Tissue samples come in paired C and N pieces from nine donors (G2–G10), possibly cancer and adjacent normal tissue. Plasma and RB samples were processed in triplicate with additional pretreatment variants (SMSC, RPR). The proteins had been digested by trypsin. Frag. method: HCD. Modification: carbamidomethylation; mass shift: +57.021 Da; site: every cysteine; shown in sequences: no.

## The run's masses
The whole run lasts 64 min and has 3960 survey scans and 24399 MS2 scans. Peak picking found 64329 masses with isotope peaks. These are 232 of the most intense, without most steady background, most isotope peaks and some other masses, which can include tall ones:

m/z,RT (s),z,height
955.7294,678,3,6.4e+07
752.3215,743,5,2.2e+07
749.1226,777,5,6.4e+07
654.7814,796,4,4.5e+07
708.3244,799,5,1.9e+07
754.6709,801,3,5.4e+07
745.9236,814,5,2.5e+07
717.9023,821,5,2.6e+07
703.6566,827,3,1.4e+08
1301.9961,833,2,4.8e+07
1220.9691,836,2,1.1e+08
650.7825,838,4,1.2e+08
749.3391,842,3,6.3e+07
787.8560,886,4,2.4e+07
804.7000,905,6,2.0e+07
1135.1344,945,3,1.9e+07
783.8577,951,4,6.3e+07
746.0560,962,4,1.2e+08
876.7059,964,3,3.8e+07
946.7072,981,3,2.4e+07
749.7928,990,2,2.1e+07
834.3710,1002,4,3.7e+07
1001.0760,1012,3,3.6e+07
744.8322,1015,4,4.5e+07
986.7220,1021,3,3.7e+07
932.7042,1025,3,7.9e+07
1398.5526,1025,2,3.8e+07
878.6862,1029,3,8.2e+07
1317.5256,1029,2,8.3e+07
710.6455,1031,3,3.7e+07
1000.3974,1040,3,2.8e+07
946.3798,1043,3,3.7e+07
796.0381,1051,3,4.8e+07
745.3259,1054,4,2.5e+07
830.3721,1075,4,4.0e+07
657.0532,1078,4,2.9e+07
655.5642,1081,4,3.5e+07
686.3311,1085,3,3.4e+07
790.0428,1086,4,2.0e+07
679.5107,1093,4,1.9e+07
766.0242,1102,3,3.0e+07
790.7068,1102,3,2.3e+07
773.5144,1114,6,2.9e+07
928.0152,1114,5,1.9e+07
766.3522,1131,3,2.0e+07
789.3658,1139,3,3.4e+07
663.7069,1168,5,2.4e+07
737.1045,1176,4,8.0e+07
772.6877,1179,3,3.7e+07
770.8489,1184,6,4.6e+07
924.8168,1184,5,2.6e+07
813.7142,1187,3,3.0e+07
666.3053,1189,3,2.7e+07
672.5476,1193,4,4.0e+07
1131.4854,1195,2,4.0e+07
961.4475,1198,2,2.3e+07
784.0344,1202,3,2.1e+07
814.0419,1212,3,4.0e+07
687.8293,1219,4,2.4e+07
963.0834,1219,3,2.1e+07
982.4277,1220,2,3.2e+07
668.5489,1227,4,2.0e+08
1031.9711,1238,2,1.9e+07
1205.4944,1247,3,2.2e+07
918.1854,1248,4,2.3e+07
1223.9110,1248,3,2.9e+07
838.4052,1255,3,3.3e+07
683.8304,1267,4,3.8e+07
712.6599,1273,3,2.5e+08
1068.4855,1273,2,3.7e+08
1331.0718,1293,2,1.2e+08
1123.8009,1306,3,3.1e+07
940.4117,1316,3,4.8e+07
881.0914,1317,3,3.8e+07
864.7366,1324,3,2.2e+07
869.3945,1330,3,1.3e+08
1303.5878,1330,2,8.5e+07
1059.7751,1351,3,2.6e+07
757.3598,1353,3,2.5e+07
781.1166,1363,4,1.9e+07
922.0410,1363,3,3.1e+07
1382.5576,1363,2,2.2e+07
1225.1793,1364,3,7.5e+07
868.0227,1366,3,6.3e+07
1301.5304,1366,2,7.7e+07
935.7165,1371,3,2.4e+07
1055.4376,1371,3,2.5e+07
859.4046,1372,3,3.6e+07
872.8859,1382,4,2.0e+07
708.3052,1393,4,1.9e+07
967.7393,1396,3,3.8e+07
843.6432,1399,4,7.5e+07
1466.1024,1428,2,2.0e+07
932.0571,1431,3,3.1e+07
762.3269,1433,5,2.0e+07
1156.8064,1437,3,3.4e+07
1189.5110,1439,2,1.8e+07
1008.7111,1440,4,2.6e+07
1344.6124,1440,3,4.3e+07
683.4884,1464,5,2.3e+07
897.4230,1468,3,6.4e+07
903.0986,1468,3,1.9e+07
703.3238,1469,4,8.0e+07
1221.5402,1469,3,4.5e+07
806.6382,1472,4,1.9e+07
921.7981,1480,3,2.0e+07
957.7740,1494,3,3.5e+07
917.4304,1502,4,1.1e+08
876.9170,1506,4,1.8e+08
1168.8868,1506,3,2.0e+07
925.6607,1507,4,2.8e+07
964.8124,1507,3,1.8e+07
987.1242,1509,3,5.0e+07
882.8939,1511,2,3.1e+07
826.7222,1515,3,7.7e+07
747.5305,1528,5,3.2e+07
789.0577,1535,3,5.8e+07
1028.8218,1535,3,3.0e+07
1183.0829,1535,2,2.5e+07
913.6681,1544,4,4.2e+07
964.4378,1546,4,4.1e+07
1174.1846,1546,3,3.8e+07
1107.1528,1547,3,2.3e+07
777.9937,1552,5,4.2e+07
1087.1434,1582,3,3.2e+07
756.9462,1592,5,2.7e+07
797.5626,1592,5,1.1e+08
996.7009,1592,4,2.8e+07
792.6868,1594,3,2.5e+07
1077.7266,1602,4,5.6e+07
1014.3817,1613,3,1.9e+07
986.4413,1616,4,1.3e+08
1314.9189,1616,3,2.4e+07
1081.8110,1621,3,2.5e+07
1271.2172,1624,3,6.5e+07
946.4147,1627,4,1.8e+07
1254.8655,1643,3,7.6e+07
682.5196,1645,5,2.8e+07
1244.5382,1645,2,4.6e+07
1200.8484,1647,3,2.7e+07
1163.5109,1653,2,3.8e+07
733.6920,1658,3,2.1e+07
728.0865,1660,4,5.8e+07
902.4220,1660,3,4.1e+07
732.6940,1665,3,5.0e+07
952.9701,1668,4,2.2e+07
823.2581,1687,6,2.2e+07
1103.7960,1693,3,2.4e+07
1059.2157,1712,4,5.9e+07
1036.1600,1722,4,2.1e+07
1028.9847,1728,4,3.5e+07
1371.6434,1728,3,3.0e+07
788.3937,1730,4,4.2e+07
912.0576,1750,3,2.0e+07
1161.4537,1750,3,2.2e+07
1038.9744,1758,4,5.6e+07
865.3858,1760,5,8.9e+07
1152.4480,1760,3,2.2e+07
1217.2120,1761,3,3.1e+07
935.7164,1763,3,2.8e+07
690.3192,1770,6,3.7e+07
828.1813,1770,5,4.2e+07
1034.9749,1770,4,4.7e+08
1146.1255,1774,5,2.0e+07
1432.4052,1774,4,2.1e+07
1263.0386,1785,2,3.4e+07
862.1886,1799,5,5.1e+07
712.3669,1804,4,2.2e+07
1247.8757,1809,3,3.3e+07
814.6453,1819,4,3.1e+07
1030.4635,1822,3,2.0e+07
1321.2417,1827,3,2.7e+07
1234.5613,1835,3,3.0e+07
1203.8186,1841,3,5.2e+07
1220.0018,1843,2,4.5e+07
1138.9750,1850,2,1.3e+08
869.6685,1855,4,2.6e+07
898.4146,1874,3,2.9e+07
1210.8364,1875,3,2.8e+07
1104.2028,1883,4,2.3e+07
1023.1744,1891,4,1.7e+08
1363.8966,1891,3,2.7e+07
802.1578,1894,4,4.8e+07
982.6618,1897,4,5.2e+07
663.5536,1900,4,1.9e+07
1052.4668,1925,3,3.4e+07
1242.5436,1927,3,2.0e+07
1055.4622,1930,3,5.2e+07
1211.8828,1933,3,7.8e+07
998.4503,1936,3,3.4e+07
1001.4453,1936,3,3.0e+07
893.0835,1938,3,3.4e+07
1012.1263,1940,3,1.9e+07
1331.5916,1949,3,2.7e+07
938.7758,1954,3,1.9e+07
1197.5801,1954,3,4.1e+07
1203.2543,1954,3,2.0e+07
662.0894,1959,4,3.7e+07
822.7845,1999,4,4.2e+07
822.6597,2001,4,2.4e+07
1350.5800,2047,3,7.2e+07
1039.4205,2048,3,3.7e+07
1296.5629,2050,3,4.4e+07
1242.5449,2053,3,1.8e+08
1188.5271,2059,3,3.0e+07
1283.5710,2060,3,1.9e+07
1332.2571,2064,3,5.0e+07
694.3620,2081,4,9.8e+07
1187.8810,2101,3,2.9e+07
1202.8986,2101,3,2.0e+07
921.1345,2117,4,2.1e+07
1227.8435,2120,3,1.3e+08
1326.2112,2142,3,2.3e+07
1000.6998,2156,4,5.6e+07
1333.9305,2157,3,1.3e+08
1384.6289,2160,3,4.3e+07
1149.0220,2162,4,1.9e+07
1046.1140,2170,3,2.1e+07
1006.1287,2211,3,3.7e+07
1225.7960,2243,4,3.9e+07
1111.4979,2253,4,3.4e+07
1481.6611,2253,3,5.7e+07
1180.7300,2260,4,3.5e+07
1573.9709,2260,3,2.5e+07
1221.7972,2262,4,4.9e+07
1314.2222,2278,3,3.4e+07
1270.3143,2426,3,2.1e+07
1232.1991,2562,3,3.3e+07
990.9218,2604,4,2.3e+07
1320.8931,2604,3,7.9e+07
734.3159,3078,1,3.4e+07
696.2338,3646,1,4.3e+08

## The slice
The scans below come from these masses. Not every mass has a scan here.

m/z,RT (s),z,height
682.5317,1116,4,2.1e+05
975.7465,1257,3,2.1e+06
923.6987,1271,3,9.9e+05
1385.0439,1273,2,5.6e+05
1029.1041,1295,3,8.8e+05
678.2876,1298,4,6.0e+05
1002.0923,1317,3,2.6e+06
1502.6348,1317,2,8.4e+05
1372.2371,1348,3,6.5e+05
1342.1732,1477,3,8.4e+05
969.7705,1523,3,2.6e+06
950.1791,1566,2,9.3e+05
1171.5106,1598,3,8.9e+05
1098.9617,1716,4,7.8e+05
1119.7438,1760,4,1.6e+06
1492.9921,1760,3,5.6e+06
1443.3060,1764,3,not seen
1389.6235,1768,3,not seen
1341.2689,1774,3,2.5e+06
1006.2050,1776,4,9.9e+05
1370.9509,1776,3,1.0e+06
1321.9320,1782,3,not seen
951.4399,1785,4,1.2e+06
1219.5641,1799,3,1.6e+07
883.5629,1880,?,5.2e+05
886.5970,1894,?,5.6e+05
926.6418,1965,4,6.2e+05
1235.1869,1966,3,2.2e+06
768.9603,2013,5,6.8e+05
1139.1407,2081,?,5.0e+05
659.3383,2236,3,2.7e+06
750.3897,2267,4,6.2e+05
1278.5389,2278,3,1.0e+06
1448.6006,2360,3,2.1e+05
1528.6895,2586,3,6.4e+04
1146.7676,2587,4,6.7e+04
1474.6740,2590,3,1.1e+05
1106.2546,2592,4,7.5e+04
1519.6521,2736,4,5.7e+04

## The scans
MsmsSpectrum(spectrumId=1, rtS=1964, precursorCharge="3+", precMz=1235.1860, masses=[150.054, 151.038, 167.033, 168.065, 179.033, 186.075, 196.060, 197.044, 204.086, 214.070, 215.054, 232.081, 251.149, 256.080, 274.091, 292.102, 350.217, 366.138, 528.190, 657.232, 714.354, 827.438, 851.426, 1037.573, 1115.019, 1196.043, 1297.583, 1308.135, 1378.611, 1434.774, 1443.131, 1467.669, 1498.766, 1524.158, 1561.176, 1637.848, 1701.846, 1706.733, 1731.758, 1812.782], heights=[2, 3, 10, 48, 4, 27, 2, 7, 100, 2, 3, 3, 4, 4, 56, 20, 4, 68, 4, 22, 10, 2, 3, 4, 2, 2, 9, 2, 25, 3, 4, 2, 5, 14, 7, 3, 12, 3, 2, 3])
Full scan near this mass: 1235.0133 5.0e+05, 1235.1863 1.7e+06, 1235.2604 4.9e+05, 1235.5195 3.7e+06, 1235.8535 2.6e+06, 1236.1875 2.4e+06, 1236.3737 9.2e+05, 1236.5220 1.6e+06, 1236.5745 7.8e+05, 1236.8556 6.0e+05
Marked peaks:
714.354	y6
827.438	y7
1037.573	y9
168.065	ox HexNAc-2H2O
186.075	ox HexNAc-H2O
204.086	ox HexNAc
274.091	ox NeuAc-H2O
292.102	ox NeuAc
366.138	ox HexHexNAc
528.190	ox Hex2HexNAc
657.232	ox HexHexNAcNeuAc
851.426	Y1++
1115.019	Y4++
1196.043	Y5++
1498.766	Y0
1701.846	Y1
Sequences that fit:
#1 N[+2204.7724]LSM[+15.9949]PLLPADFHK, 90%

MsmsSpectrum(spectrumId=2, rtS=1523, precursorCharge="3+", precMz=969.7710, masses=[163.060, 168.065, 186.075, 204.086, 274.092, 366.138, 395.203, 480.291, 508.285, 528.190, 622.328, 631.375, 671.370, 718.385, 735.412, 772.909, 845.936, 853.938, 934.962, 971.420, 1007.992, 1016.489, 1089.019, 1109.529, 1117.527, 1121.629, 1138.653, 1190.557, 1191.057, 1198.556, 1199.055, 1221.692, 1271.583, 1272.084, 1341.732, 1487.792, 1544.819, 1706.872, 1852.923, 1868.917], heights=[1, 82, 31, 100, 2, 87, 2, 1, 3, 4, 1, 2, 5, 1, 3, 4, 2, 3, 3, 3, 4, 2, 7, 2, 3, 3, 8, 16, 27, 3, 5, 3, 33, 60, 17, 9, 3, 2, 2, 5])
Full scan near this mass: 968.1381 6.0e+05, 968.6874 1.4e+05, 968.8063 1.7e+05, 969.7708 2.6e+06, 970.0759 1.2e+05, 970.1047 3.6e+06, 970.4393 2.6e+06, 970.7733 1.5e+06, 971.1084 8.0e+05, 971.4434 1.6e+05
Marked peaks:
631.375	y6
395.203	b4
508.285	b5
622.328	b6
735.412	b7
718.385	b7-NH3
480.291	a5
168.065	ox HexNAc-2H2O
186.075	ox HexNAc-H2O
204.086	ox HexNAc
366.138	ox HexHexNAc
528.190	ox Hex2HexNAc
671.370	Y1++
772.909	Y2++
845.936	Y2+Fuc++
853.938	Y3++
934.962	Y4++
1138.653	Y0
1341.732	Y1
1487.792	Y1+Fuc
1544.819	Y2
1706.872	Y3
1868.917	Y4
Sequences that fit:
#1 GVTHLN[+1768.6395]ISGLK, 90%

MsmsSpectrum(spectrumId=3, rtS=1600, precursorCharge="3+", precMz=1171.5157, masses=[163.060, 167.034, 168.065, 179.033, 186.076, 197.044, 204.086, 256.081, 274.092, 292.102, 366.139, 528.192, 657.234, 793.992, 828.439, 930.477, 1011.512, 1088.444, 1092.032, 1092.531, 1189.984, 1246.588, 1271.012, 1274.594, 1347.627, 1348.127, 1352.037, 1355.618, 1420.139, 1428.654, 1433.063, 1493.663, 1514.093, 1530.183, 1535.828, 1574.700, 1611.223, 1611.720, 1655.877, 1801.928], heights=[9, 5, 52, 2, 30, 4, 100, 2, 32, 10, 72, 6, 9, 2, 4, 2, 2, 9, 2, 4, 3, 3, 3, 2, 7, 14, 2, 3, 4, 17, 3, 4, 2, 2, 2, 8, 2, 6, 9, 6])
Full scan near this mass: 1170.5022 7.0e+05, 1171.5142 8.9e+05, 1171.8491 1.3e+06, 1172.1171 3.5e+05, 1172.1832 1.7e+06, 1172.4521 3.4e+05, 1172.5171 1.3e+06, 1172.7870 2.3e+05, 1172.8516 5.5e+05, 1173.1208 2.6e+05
Marked peaks: no assignments
Sequences that fit: none found

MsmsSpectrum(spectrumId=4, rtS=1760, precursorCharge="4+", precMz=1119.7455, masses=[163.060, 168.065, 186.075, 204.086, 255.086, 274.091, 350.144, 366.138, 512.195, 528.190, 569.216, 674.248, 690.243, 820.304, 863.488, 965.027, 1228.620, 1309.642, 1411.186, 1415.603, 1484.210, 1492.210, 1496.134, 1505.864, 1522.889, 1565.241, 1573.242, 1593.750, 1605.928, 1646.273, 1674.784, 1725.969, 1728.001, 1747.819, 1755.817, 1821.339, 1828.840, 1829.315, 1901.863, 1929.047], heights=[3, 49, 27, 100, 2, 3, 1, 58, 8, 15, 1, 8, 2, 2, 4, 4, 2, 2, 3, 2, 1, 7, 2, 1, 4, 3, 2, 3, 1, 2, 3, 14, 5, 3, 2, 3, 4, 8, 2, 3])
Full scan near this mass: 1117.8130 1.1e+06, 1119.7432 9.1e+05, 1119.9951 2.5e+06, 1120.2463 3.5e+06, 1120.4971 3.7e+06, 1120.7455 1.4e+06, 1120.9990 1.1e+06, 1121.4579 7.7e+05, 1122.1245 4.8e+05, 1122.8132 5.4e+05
Marked peaks: no assignments
Sequences that fit: no peptide assigned

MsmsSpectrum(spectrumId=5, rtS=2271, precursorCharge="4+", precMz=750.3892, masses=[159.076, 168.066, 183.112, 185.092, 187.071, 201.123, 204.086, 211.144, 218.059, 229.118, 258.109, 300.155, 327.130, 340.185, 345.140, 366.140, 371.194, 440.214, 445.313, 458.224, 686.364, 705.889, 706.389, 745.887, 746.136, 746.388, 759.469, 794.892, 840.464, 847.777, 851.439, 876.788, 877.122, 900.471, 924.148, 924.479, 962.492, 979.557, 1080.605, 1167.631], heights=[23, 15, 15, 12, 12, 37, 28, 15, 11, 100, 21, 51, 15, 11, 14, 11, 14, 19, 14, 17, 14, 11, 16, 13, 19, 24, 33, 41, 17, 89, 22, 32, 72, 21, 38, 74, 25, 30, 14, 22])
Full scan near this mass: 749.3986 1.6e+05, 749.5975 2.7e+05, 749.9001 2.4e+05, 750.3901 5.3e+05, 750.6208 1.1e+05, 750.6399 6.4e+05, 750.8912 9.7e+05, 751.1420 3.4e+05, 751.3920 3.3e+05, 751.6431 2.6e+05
Marked peaks:
445.313	y4
759.469	y8
979.557	y10
1080.605	y11
1167.631	y12
686.364	y14++
794.892	y16++
851.439	y17++
847.777	y24+++
876.788	y25+++
900.471	y26+++
924.148	y27+++
962.492	y28+++
229.118	b2
300.155	b3
371.194	b4
458.224	b5
705.889	b13++
440.214	b5-H2O
201.123	a2
745.887	precursor-H2O++++
746.136	precursor-NH3++++
159.076	internal AS
185.092	internal SP
187.071	internal DA
211.144	internal PL
218.059	internal GC
258.109	internal DAA
340.185	internal PLE
345.140	internal DAAS
706.389	b13++ M+1
746.388	precursor-NH3++++ M+1
877.122	y25+++ M+1
924.479	y27+++ M+1
Sequences that fit:
#1 IDAASPLEKVCLIGCGFSTGYGSAVKVAK, 90%

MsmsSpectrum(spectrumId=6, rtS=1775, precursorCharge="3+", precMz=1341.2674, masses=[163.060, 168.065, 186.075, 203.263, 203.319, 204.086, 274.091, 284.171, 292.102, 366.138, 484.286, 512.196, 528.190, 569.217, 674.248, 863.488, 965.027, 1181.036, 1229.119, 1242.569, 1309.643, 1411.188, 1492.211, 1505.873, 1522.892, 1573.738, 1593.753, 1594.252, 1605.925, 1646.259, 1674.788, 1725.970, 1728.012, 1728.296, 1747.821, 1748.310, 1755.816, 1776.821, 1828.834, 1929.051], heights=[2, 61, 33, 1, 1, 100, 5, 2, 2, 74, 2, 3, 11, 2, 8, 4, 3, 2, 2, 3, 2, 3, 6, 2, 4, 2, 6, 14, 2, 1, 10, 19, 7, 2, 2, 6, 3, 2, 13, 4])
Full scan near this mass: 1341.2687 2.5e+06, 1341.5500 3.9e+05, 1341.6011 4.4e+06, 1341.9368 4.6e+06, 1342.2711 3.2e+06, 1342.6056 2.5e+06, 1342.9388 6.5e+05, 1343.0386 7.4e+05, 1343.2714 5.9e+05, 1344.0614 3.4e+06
Marked peaks: no assignments
Sequences that fit: unidentified

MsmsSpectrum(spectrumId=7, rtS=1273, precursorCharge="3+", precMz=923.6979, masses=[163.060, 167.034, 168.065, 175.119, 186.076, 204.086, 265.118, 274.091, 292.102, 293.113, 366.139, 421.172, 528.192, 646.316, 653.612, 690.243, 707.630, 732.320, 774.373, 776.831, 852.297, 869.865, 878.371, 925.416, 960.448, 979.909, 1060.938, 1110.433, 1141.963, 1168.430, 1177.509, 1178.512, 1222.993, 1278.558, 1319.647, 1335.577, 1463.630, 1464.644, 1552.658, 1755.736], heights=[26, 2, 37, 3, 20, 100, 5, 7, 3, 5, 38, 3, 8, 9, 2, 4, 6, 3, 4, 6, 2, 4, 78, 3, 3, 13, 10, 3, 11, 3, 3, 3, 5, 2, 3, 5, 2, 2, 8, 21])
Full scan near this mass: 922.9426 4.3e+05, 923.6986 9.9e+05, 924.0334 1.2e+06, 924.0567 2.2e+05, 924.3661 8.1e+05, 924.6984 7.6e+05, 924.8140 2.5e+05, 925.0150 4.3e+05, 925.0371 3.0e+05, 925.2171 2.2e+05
Marked peaks:
175.119	y1
293.113	b2
421.172	b3
1110.433	b9
265.118	a2
168.065	ox HexNAc-2H2O
186.076	ox HexNAc-H2O
204.086	ox HexNAc
366.139	ox HexHexNAc
528.192	ox Hex2HexNAc
653.612	Y2+++
707.630	Y3+++
776.831	Y0++
878.371	Y1++
979.909	Y2++
1060.938	Y3++
1141.963	Y4++
1222.993	Y5++
1552.658	Y0
1755.736	Y1
Sequences that fit:
#1 YEQGTGCWQGPNR, glycosylated (about 1216 Da of glycan, composition uncertain), 90%

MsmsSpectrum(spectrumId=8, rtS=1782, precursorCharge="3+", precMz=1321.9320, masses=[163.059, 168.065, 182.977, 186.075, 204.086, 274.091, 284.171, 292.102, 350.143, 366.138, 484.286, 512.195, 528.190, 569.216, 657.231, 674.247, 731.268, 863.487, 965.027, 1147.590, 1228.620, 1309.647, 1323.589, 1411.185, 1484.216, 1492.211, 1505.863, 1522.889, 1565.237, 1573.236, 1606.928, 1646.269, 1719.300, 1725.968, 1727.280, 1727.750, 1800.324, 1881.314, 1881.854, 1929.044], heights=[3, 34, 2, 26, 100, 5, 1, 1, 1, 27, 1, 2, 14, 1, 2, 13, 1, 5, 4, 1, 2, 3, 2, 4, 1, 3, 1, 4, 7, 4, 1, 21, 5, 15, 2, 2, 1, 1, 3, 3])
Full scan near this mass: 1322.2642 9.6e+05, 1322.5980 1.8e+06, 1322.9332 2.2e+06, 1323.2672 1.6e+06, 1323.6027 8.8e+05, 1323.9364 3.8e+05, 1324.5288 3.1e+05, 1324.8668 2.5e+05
Marked peaks: no assignments
Sequences that fit: no confident match

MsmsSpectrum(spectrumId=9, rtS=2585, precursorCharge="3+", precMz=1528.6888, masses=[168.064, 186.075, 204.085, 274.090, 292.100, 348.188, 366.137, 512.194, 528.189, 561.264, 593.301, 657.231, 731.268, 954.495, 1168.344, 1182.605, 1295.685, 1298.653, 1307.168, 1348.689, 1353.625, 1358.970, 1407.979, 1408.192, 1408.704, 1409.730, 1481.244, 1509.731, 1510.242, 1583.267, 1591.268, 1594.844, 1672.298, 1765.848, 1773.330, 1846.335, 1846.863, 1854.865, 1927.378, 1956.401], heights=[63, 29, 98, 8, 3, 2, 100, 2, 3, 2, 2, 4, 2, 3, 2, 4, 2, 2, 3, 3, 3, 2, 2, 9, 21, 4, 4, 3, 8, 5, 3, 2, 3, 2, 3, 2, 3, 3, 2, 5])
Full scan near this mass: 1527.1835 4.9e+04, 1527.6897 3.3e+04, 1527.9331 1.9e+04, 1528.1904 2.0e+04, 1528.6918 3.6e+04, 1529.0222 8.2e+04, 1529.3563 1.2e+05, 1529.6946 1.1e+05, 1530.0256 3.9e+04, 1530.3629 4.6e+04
Marked peaks:
348.188	y3
954.495	y8
1182.605	y10
1295.685	y11
1594.844	y13
561.264	b5
168.064	ox HexNAc-2H2O
186.075	ox HexNAc-H2O
204.085	ox HexNAc
366.137	ox HexHexNAc
512.194	ox HexHexNAcFuc
528.189	ox Hex2HexNAc
1408.192	Y1++
1481.244	Y1+Fuc++
1509.731	Y2++
1408.704	Y1++ M+1
1510.242	Y2++ M+1
Sequences that fit:
#1 AFENVTDLQWLILDHNLLENSK plus an N-glycan near 1972 Da; its composition is open, 90%

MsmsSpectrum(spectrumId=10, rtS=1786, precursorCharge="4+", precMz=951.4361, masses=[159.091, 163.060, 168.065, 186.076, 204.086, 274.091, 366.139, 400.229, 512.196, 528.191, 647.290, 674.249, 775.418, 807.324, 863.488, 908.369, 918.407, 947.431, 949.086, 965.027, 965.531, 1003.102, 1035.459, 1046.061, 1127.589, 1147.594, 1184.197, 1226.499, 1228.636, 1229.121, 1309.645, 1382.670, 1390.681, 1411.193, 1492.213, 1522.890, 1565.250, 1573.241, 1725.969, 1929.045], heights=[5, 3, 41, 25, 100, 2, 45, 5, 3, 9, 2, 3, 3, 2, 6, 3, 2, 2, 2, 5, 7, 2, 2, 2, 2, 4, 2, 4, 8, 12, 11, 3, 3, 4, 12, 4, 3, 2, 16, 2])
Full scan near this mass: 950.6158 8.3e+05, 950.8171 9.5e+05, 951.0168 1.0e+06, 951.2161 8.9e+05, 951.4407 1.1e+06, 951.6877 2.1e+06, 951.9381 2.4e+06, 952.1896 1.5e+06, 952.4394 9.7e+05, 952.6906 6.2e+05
Marked peaks: no assignments
Sequences that fit: no reliable match

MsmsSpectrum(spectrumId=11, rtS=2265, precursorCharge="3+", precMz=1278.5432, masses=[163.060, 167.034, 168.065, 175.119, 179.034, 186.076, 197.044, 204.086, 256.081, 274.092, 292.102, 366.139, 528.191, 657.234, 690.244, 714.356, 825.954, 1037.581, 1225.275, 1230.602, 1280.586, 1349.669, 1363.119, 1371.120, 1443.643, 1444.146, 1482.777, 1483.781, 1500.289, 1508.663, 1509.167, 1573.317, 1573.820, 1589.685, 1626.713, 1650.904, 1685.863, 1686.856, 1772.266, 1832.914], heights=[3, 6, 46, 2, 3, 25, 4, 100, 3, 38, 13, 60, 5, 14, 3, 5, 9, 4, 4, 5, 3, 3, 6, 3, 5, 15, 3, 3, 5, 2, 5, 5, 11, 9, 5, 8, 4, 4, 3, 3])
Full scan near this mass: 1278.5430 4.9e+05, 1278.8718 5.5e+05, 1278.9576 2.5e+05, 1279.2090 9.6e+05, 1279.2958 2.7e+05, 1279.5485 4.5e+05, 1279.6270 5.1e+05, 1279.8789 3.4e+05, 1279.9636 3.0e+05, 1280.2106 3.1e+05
Marked peaks: no assignments
Sequences that fit: no peptide assigned

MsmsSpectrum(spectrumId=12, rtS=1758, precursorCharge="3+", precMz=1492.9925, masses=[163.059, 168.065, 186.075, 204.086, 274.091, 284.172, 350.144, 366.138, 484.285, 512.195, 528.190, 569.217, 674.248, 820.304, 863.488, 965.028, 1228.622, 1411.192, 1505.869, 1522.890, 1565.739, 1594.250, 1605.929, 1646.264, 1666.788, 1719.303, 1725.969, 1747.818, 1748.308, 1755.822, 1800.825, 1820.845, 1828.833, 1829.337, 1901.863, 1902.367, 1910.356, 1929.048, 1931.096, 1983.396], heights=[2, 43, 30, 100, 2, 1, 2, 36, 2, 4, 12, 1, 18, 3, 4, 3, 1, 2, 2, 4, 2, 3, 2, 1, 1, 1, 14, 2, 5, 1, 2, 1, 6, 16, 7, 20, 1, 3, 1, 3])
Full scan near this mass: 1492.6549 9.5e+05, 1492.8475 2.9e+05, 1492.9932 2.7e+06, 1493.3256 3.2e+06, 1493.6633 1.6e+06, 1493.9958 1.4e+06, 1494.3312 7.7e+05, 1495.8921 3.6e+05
Marked peaks: no assignments
Sequences that fit: unassigned

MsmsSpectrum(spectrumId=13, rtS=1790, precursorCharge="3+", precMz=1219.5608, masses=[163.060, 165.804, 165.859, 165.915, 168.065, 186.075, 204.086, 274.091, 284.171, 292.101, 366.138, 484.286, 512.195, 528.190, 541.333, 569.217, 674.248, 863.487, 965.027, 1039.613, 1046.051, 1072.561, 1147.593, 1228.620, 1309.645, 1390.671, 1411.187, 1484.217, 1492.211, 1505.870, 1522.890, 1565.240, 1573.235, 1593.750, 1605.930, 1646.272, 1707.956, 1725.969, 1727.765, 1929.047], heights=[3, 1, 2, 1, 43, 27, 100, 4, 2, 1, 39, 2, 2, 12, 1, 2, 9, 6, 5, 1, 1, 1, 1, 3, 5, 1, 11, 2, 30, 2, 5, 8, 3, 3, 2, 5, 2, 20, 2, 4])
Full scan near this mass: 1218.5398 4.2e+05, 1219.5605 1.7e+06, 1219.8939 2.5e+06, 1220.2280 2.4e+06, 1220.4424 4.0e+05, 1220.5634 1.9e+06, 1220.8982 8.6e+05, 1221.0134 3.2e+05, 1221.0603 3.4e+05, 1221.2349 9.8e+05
Marked peaks:
284.171	y2
484.286	y4
541.333	b6
1039.613	b11
168.065	ox HexNAc-2H2O
186.075	ox HexNAc-H2O
204.086	ox HexNAc
366.138	ox HexHexNAc
512.195	ox HexHexNAcFuc
528.190	ox Hex2HexNAc
863.487	Y1++
965.027	Y2++
1046.051	Y3++
1522.890	Y0
1725.969	Y1
1929.047	Y2
Sequences that fit:
#1 VVTVAALGTNISIHK carrying about 2134 Da of N-glycan of unsettled composition, 90%

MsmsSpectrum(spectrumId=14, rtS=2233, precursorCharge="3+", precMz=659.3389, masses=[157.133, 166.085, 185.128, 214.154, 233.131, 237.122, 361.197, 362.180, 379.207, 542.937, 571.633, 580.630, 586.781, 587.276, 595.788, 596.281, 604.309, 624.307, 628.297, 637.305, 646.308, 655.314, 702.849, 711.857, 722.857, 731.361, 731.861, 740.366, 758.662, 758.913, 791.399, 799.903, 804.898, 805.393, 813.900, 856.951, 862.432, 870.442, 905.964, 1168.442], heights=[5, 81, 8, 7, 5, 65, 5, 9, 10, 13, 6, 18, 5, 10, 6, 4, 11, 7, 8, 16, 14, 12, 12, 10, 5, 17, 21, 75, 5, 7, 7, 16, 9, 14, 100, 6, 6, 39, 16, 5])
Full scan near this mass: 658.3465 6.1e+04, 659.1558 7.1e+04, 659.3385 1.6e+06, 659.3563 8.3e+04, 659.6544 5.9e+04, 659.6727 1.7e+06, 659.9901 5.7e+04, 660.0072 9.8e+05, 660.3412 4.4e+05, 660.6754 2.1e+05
Marked peaks:
166.085	y1
237.122	y2
379.207	b3
655.314	b12++
711.857	b13++
740.366	b14++
813.900	b15++
870.442	b16++
905.964	b17++
361.197	b3-H2O
362.180	b3-NH3
624.307	b5-NH3
595.788	b11-H2O++
596.281	b11-NH3++
646.308	b12-H2O++
702.849	b13-H2O++
731.361	b14-H2O++
731.861	b14-NH3++
804.898	b15-H2O++
805.393	b15-NH3++
214.154	a2
157.133	internal IA-CO
185.128	internal IA
Sequences that fit:
#1 QLHYVGHSQGTTIGFIAF, 90%

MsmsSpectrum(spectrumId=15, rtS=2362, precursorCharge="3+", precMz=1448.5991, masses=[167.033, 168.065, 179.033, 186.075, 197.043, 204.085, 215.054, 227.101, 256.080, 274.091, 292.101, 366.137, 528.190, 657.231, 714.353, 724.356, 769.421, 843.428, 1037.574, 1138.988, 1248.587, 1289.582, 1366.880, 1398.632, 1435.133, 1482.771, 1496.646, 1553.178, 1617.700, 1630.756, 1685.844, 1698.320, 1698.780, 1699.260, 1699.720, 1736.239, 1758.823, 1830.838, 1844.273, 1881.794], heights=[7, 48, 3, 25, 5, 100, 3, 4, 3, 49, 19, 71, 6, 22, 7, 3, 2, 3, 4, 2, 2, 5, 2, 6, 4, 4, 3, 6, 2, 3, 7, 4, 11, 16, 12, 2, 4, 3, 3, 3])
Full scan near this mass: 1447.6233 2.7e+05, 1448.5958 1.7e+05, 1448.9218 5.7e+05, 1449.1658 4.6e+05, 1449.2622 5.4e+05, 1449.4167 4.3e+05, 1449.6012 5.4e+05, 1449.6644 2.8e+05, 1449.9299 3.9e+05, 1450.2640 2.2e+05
Marked peaks: no assignments
Sequences that fit: unknown

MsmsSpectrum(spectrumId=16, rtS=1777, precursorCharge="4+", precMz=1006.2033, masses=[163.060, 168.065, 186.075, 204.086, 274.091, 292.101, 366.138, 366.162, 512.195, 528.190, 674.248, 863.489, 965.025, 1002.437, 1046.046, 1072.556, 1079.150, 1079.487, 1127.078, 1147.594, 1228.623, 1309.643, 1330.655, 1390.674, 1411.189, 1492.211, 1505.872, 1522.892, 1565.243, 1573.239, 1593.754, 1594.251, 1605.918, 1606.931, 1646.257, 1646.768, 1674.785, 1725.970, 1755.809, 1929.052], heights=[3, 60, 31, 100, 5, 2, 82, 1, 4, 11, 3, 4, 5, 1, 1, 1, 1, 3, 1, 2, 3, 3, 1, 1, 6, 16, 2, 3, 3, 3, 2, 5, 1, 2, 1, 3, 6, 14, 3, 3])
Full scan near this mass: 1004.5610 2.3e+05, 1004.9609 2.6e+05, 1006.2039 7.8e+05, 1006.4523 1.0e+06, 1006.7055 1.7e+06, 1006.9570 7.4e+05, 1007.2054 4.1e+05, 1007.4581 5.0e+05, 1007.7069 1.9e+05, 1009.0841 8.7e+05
Marked peaks: no assignments
Sequences that fit: no reliable match

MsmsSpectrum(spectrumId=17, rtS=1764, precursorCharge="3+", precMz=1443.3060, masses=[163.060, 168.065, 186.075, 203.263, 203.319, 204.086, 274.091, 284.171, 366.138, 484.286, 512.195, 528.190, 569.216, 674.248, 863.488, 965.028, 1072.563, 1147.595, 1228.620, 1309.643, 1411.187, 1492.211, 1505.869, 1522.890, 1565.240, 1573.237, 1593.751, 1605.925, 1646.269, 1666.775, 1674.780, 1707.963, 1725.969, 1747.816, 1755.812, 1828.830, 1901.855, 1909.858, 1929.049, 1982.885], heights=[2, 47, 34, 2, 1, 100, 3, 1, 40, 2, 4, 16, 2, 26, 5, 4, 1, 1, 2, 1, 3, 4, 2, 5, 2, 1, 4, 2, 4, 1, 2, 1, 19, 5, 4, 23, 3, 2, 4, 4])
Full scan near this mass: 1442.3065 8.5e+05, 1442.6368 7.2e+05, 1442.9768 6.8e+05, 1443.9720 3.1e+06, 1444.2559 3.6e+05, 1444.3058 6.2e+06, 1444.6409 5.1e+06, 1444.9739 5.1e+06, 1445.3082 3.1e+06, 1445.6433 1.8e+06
Marked peaks: no assignments
Sequences that fit: unknown

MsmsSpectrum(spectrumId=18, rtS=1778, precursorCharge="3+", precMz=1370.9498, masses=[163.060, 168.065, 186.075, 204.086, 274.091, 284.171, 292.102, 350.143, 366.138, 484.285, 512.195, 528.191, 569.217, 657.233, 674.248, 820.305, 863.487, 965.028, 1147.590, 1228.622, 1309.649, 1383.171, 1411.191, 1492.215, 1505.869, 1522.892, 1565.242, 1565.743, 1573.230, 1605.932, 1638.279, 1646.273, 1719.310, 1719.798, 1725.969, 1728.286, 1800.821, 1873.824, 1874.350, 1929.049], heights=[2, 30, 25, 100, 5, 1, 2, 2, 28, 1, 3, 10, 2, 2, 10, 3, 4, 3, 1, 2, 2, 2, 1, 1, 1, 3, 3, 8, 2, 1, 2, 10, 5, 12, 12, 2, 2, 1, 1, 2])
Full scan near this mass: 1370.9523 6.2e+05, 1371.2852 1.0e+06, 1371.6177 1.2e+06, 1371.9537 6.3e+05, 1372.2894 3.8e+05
Marked peaks: no assignments
Sequences that fit: unidentified

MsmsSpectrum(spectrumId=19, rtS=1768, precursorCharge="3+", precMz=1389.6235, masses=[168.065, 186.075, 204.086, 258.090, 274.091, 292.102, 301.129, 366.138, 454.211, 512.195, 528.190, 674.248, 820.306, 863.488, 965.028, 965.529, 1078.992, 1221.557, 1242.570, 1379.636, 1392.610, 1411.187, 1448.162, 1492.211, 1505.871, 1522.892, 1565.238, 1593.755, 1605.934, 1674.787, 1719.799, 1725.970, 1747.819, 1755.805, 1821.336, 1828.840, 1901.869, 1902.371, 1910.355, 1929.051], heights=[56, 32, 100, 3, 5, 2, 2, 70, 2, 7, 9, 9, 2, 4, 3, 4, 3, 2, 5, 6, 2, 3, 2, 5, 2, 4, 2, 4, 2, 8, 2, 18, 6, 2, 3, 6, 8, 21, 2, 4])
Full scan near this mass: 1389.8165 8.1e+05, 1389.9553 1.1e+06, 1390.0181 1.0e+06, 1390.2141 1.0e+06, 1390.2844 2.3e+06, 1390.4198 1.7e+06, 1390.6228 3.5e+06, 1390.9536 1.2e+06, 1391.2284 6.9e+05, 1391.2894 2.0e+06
Marked peaks: no assignments
Sequences that fit: no reliable match

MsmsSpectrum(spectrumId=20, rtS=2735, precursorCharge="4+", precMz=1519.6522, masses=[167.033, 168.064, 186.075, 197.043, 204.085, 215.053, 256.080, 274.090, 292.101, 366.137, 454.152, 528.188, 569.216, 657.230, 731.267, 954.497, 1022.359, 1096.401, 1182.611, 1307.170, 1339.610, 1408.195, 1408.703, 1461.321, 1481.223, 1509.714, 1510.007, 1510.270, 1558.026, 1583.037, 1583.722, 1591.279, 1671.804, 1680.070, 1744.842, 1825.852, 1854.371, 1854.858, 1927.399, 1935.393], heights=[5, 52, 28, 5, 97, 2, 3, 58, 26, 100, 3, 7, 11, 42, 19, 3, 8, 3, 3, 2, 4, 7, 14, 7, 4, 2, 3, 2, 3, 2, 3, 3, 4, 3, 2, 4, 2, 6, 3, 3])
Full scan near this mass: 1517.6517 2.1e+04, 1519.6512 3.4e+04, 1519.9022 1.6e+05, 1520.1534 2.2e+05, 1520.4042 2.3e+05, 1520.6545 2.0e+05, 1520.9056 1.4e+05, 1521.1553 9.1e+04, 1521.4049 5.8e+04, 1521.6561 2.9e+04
Marked peaks: no assignments
Sequences that fit: unidentified

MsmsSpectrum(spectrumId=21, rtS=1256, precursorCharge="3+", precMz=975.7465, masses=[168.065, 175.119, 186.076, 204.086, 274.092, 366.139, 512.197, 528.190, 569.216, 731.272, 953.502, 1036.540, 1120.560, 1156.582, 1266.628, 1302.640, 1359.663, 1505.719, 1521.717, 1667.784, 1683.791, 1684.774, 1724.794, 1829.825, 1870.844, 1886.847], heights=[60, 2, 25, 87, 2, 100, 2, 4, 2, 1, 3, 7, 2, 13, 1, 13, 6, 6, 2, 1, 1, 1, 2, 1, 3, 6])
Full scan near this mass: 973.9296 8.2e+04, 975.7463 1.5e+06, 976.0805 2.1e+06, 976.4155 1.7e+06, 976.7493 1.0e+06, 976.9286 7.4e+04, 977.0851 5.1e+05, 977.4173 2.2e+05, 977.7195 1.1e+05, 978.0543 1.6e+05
Marked peaks: no assignments
Sequences that fit: unidentified

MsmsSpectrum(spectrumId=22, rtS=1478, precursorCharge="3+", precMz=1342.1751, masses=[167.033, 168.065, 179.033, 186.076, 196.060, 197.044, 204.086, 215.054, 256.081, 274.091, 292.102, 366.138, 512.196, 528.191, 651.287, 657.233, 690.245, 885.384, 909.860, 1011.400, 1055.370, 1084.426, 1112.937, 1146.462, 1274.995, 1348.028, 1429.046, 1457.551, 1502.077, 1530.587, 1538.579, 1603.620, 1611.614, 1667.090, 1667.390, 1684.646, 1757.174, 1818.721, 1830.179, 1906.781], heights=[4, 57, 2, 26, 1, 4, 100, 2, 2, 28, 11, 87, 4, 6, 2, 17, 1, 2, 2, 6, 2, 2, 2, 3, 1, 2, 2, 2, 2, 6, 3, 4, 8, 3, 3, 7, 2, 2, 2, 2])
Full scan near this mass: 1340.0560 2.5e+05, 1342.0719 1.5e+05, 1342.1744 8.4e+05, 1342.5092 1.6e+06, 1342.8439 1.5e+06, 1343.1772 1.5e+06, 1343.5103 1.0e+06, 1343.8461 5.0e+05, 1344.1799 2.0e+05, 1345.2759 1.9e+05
Marked peaks:
651.287	y6
885.384	y8
1146.462	y10
168.065	ox HexNAc-2H2O
186.076	ox HexNAc-H2O
204.086	ox HexNAc
274.091	ox NeuAc-H2O
292.102	ox NeuAc
366.138	ox HexHexNAc
512.196	ox HexHexNAcFuc
528.191	ox Hex2HexNAc
657.233	ox HexHexNAcNeuAc
909.860	Y0++
1011.400	Y1++
1084.426	Y1+Fuc++
1112.937	Y2++
1274.995	Y4++
1818.721	Y0
Sequences that fit:
#1 DPCSNVTCSFGSTCAR plus an N-glycan near 2206 Da; its composition is open, 90%

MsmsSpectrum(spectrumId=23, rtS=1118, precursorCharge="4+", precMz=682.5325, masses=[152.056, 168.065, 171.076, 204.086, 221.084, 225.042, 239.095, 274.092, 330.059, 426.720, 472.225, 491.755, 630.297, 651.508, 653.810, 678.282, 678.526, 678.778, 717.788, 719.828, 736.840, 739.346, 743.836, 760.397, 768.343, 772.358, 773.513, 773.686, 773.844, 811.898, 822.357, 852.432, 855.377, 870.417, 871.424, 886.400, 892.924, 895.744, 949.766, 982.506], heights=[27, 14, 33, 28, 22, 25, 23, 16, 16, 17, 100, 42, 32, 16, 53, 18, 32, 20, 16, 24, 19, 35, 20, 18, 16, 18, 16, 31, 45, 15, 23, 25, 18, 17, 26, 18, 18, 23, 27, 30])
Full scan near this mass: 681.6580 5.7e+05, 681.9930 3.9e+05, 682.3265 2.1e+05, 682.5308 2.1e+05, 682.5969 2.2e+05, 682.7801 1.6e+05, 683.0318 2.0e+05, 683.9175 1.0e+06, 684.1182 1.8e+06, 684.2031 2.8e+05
Marked peaks:
772.358	y7
886.400	y8
678.282	precursor-NH3++++
Sequences that fit:
#1 HSDDN[+0.9840]GQNHLEGQM[+15.9949]NFNADSSQHK, 30%
#2 HSDDNGQN[+0.9840]HLEGQM[+15.9949]NFNADSSQHK, 5%
#3 something else, 65%
These differ only in where the modification sits.

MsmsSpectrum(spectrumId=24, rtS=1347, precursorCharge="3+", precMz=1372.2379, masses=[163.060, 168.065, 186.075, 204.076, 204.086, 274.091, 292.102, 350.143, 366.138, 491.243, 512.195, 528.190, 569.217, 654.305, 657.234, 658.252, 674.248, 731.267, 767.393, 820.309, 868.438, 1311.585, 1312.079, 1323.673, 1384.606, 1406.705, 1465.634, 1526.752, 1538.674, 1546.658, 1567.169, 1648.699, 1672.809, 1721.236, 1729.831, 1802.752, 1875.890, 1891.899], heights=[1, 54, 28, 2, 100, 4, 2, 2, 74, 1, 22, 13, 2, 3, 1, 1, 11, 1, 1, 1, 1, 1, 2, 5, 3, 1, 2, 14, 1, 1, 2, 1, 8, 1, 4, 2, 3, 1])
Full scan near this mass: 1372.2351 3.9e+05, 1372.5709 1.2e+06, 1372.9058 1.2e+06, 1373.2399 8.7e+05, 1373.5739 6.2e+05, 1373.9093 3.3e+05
Marked peaks:
491.243	y4
654.305	y5
767.393	y6
868.438	y7
168.065	ox HexNAc-2H2O
186.075	ox HexNAc-H2O
204.086	ox HexNAc
274.091	ox NeuAc-H2O
292.102	ox NeuAc
366.138	ox HexHexNAc
512.195	ox HexHexNAcFuc
528.190	ox Hex2HexNAc
657.234	ox HexHexNAcNeuAc
1323.673	Y0
1526.752	Y1
1672.809	Y1+Fuc
1729.831	Y2
1875.890	Y2+Fuc
1891.899	Y3
Sequences that fit:
#1 IVN[+2789.9993]ETLYENTK selected as M+1, 90%

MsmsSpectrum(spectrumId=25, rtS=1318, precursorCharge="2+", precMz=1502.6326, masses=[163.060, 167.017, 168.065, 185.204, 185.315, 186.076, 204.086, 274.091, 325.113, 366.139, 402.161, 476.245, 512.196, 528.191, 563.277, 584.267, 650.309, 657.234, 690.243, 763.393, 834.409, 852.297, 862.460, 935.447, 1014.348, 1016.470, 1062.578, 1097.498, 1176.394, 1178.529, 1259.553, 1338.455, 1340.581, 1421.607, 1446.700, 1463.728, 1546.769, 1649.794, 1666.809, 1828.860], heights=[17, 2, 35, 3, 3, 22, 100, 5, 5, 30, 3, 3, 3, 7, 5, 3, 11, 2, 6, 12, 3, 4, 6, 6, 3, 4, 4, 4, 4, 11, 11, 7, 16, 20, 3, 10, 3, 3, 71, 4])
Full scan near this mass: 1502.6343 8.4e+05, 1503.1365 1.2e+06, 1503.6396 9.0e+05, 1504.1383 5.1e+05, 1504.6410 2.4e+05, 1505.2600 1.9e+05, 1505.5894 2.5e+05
Marked peaks:
476.245	y4
563.277	y5
650.309	y6
763.393	y7
862.460	y8
1062.578	y10
402.161	b4
584.267	b6-H2O
168.065	ox HexNAc-2H2O
186.076	ox HexNAc-H2O
204.086	ox HexNAc
366.139	ox HexHexNAc
528.191	ox Hex2HexNAc
935.447	Y2++
1016.470	Y3++
1097.498	Y4++
1178.529	Y5++
1463.728	Y0
1666.809	Y1
Sequences that fit:
#1 SENASLVLSSSNQK with an N-glycan of about 1541 Da, composition not settled, 90%

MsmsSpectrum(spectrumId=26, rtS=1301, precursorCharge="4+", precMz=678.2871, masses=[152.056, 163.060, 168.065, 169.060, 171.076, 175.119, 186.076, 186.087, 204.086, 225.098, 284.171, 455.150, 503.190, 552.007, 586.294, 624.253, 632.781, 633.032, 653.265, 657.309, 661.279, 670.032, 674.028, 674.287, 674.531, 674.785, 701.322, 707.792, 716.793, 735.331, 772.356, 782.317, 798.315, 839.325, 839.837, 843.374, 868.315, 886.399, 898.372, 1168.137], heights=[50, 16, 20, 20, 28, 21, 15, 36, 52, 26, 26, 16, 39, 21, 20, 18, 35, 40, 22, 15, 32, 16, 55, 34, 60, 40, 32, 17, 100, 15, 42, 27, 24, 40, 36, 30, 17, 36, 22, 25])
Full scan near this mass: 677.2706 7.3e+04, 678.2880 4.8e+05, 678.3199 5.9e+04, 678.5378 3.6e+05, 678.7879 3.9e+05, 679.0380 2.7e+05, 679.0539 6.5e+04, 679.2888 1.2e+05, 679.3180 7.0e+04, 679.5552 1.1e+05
Marked peaks:
284.171	y2
586.294	y5
701.322	y6
772.356	y7
886.399	y8
225.098	b2
455.150	b4
868.315	b8
503.190	b9++
624.253	b11++
716.793	b13++
782.317	b14++
839.325	b15++
707.792	b13-H2O++
674.028	precursor-NH3++++
186.087	internal GQ
Sequences that fit:
#1 HSDDNGQNHLEGQMNFNADSSQHK, 99%

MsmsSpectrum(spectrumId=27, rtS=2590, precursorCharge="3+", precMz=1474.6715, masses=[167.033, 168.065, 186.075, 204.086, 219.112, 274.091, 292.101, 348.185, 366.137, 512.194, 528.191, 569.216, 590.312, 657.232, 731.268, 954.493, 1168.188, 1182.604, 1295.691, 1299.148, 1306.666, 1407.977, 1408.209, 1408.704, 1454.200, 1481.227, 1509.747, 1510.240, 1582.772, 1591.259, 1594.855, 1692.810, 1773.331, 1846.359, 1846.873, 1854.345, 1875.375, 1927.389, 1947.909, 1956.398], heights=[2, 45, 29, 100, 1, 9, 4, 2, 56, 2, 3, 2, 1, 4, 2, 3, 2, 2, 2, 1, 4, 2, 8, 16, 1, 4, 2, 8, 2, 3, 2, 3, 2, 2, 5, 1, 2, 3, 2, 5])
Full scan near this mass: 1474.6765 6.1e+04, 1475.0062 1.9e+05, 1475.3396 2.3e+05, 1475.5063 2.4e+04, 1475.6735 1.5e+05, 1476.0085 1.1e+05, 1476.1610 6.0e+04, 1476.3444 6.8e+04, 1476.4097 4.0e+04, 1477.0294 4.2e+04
Marked peaks:
348.185	y3
590.312	y5
954.493	y8
1182.604	y10
1295.691	y11
1594.855	y13
219.112	b2
168.065	ox HexNAc-2H2O
186.075	ox HexNAc-H2O
204.086	ox HexNAc
366.137	ox HexHexNAc
512.194	ox HexHexNAcFuc
528.191	ox Hex2HexNAc
1306.666	Y0++
1408.209	Y1++
1481.227	Y1+Fuc++
1509.747	Y2++
1582.772	Y2+Fuc++
1408.704	Y1++ M+1
Sequences that fit:
#1 AFENVTDLQWLILDHNLLENSK with an N-glycan of about 1810 Da, composition not settled, 90%

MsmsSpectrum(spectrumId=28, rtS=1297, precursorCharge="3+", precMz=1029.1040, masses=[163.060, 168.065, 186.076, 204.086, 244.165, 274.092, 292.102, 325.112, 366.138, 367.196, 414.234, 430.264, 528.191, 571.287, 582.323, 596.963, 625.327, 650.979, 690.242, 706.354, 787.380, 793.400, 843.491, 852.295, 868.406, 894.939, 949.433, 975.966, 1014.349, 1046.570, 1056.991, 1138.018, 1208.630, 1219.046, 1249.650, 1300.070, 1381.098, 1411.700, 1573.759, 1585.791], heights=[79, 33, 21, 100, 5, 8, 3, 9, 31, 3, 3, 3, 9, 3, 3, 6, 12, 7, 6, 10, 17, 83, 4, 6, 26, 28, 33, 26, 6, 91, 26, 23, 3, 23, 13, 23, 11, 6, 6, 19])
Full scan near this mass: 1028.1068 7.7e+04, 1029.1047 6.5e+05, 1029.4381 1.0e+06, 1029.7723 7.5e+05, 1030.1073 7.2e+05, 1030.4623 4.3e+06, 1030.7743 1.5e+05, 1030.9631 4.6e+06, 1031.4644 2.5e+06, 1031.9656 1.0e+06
Marked peaks: no assignments
Sequences that fit: unknown

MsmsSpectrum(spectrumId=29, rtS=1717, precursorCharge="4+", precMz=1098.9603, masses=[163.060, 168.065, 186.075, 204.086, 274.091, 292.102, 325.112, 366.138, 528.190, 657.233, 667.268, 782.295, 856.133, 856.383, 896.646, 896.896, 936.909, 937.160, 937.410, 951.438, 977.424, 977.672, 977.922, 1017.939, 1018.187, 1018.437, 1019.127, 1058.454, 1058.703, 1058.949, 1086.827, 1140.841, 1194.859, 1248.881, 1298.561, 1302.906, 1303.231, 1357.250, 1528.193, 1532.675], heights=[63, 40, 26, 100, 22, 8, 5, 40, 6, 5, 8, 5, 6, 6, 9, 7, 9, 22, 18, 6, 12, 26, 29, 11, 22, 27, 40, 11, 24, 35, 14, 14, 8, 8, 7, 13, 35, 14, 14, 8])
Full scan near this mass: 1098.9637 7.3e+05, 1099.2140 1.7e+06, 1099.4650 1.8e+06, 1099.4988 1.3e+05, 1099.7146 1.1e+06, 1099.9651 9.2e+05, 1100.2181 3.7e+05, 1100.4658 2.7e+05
Marked peaks: no assignments
Sequences that fit: none found

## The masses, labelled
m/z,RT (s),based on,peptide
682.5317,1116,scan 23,HSDDN[+0.9840]GQNHLEGQM[+15.9949]NFNADSSQHK (only a guess)
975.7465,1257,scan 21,not assigned
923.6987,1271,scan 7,"YEQGTGCWQGPNR with an N-glycan of about 1216 Da, composition not settled"
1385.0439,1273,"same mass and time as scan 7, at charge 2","YEQGTGCWQGPNR with an N-glycan of about 1216 Da, composition not settled"
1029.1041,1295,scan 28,not assigned
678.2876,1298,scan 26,HSDDNGQNHLEGQMNFNADSSQHK
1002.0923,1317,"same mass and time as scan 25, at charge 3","SENASLVLSSSNQK, glycosylated (about 1541 Da of glycan, composition uncertain)"
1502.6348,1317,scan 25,"SENASLVLSSSNQK, glycosylated (about 1541 Da of glycan, composition uncertain)"
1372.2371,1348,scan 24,IVN[+2789.9993]ETLYENTK selected as M+1
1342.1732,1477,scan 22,"DPCSNVTCSFGSTCAR with an N-glycan of about 2206 Da, composition not settled"
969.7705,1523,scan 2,GVTHLN[+1768.6395]ISGLK
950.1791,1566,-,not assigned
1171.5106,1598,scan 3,not assigned
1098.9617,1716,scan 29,not assigned
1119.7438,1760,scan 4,not assigned
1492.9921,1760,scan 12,not assigned
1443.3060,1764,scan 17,not assigned
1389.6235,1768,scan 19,not assigned
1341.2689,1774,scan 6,not assigned
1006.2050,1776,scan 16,not assigned
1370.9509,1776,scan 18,not assigned
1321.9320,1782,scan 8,not assigned
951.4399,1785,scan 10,not assigned
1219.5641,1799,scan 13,VVTVAALGTNISIHK plus an N-glycan near 2134 Da; its composition is open
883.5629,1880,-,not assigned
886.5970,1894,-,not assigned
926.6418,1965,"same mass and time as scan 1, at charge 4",N[+2204.7724]LSM[+15.9949]PLLPADFHK
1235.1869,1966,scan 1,N[+2204.7724]LSM[+15.9949]PLLPADFHK
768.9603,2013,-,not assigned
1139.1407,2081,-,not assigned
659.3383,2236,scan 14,QLHYVGHSQGTTIGFIAF
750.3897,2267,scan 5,IDAASPLEKVCLIGCGFSTGYGSAVKVAK
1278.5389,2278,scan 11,not assigned
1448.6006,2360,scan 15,not assigned
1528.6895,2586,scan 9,AFENVTDLQWLILDHNLLENSK plus an N-glycan near 1972 Da; its composition is open
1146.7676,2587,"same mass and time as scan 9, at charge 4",AFENVTDLQWLILDHNLLENSK plus an N-glycan near 1972 Da; its composition is open
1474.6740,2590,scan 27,"AFENVTDLQWLILDHNLLENSK, glycosylated (about 1810 Da of glycan, composition uncertain)"
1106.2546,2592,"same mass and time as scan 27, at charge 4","AFENVTDLQWLILDHNLLENSK, glycosylated (about 1810 Da of glycan, composition uncertain)"
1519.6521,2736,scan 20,not assigned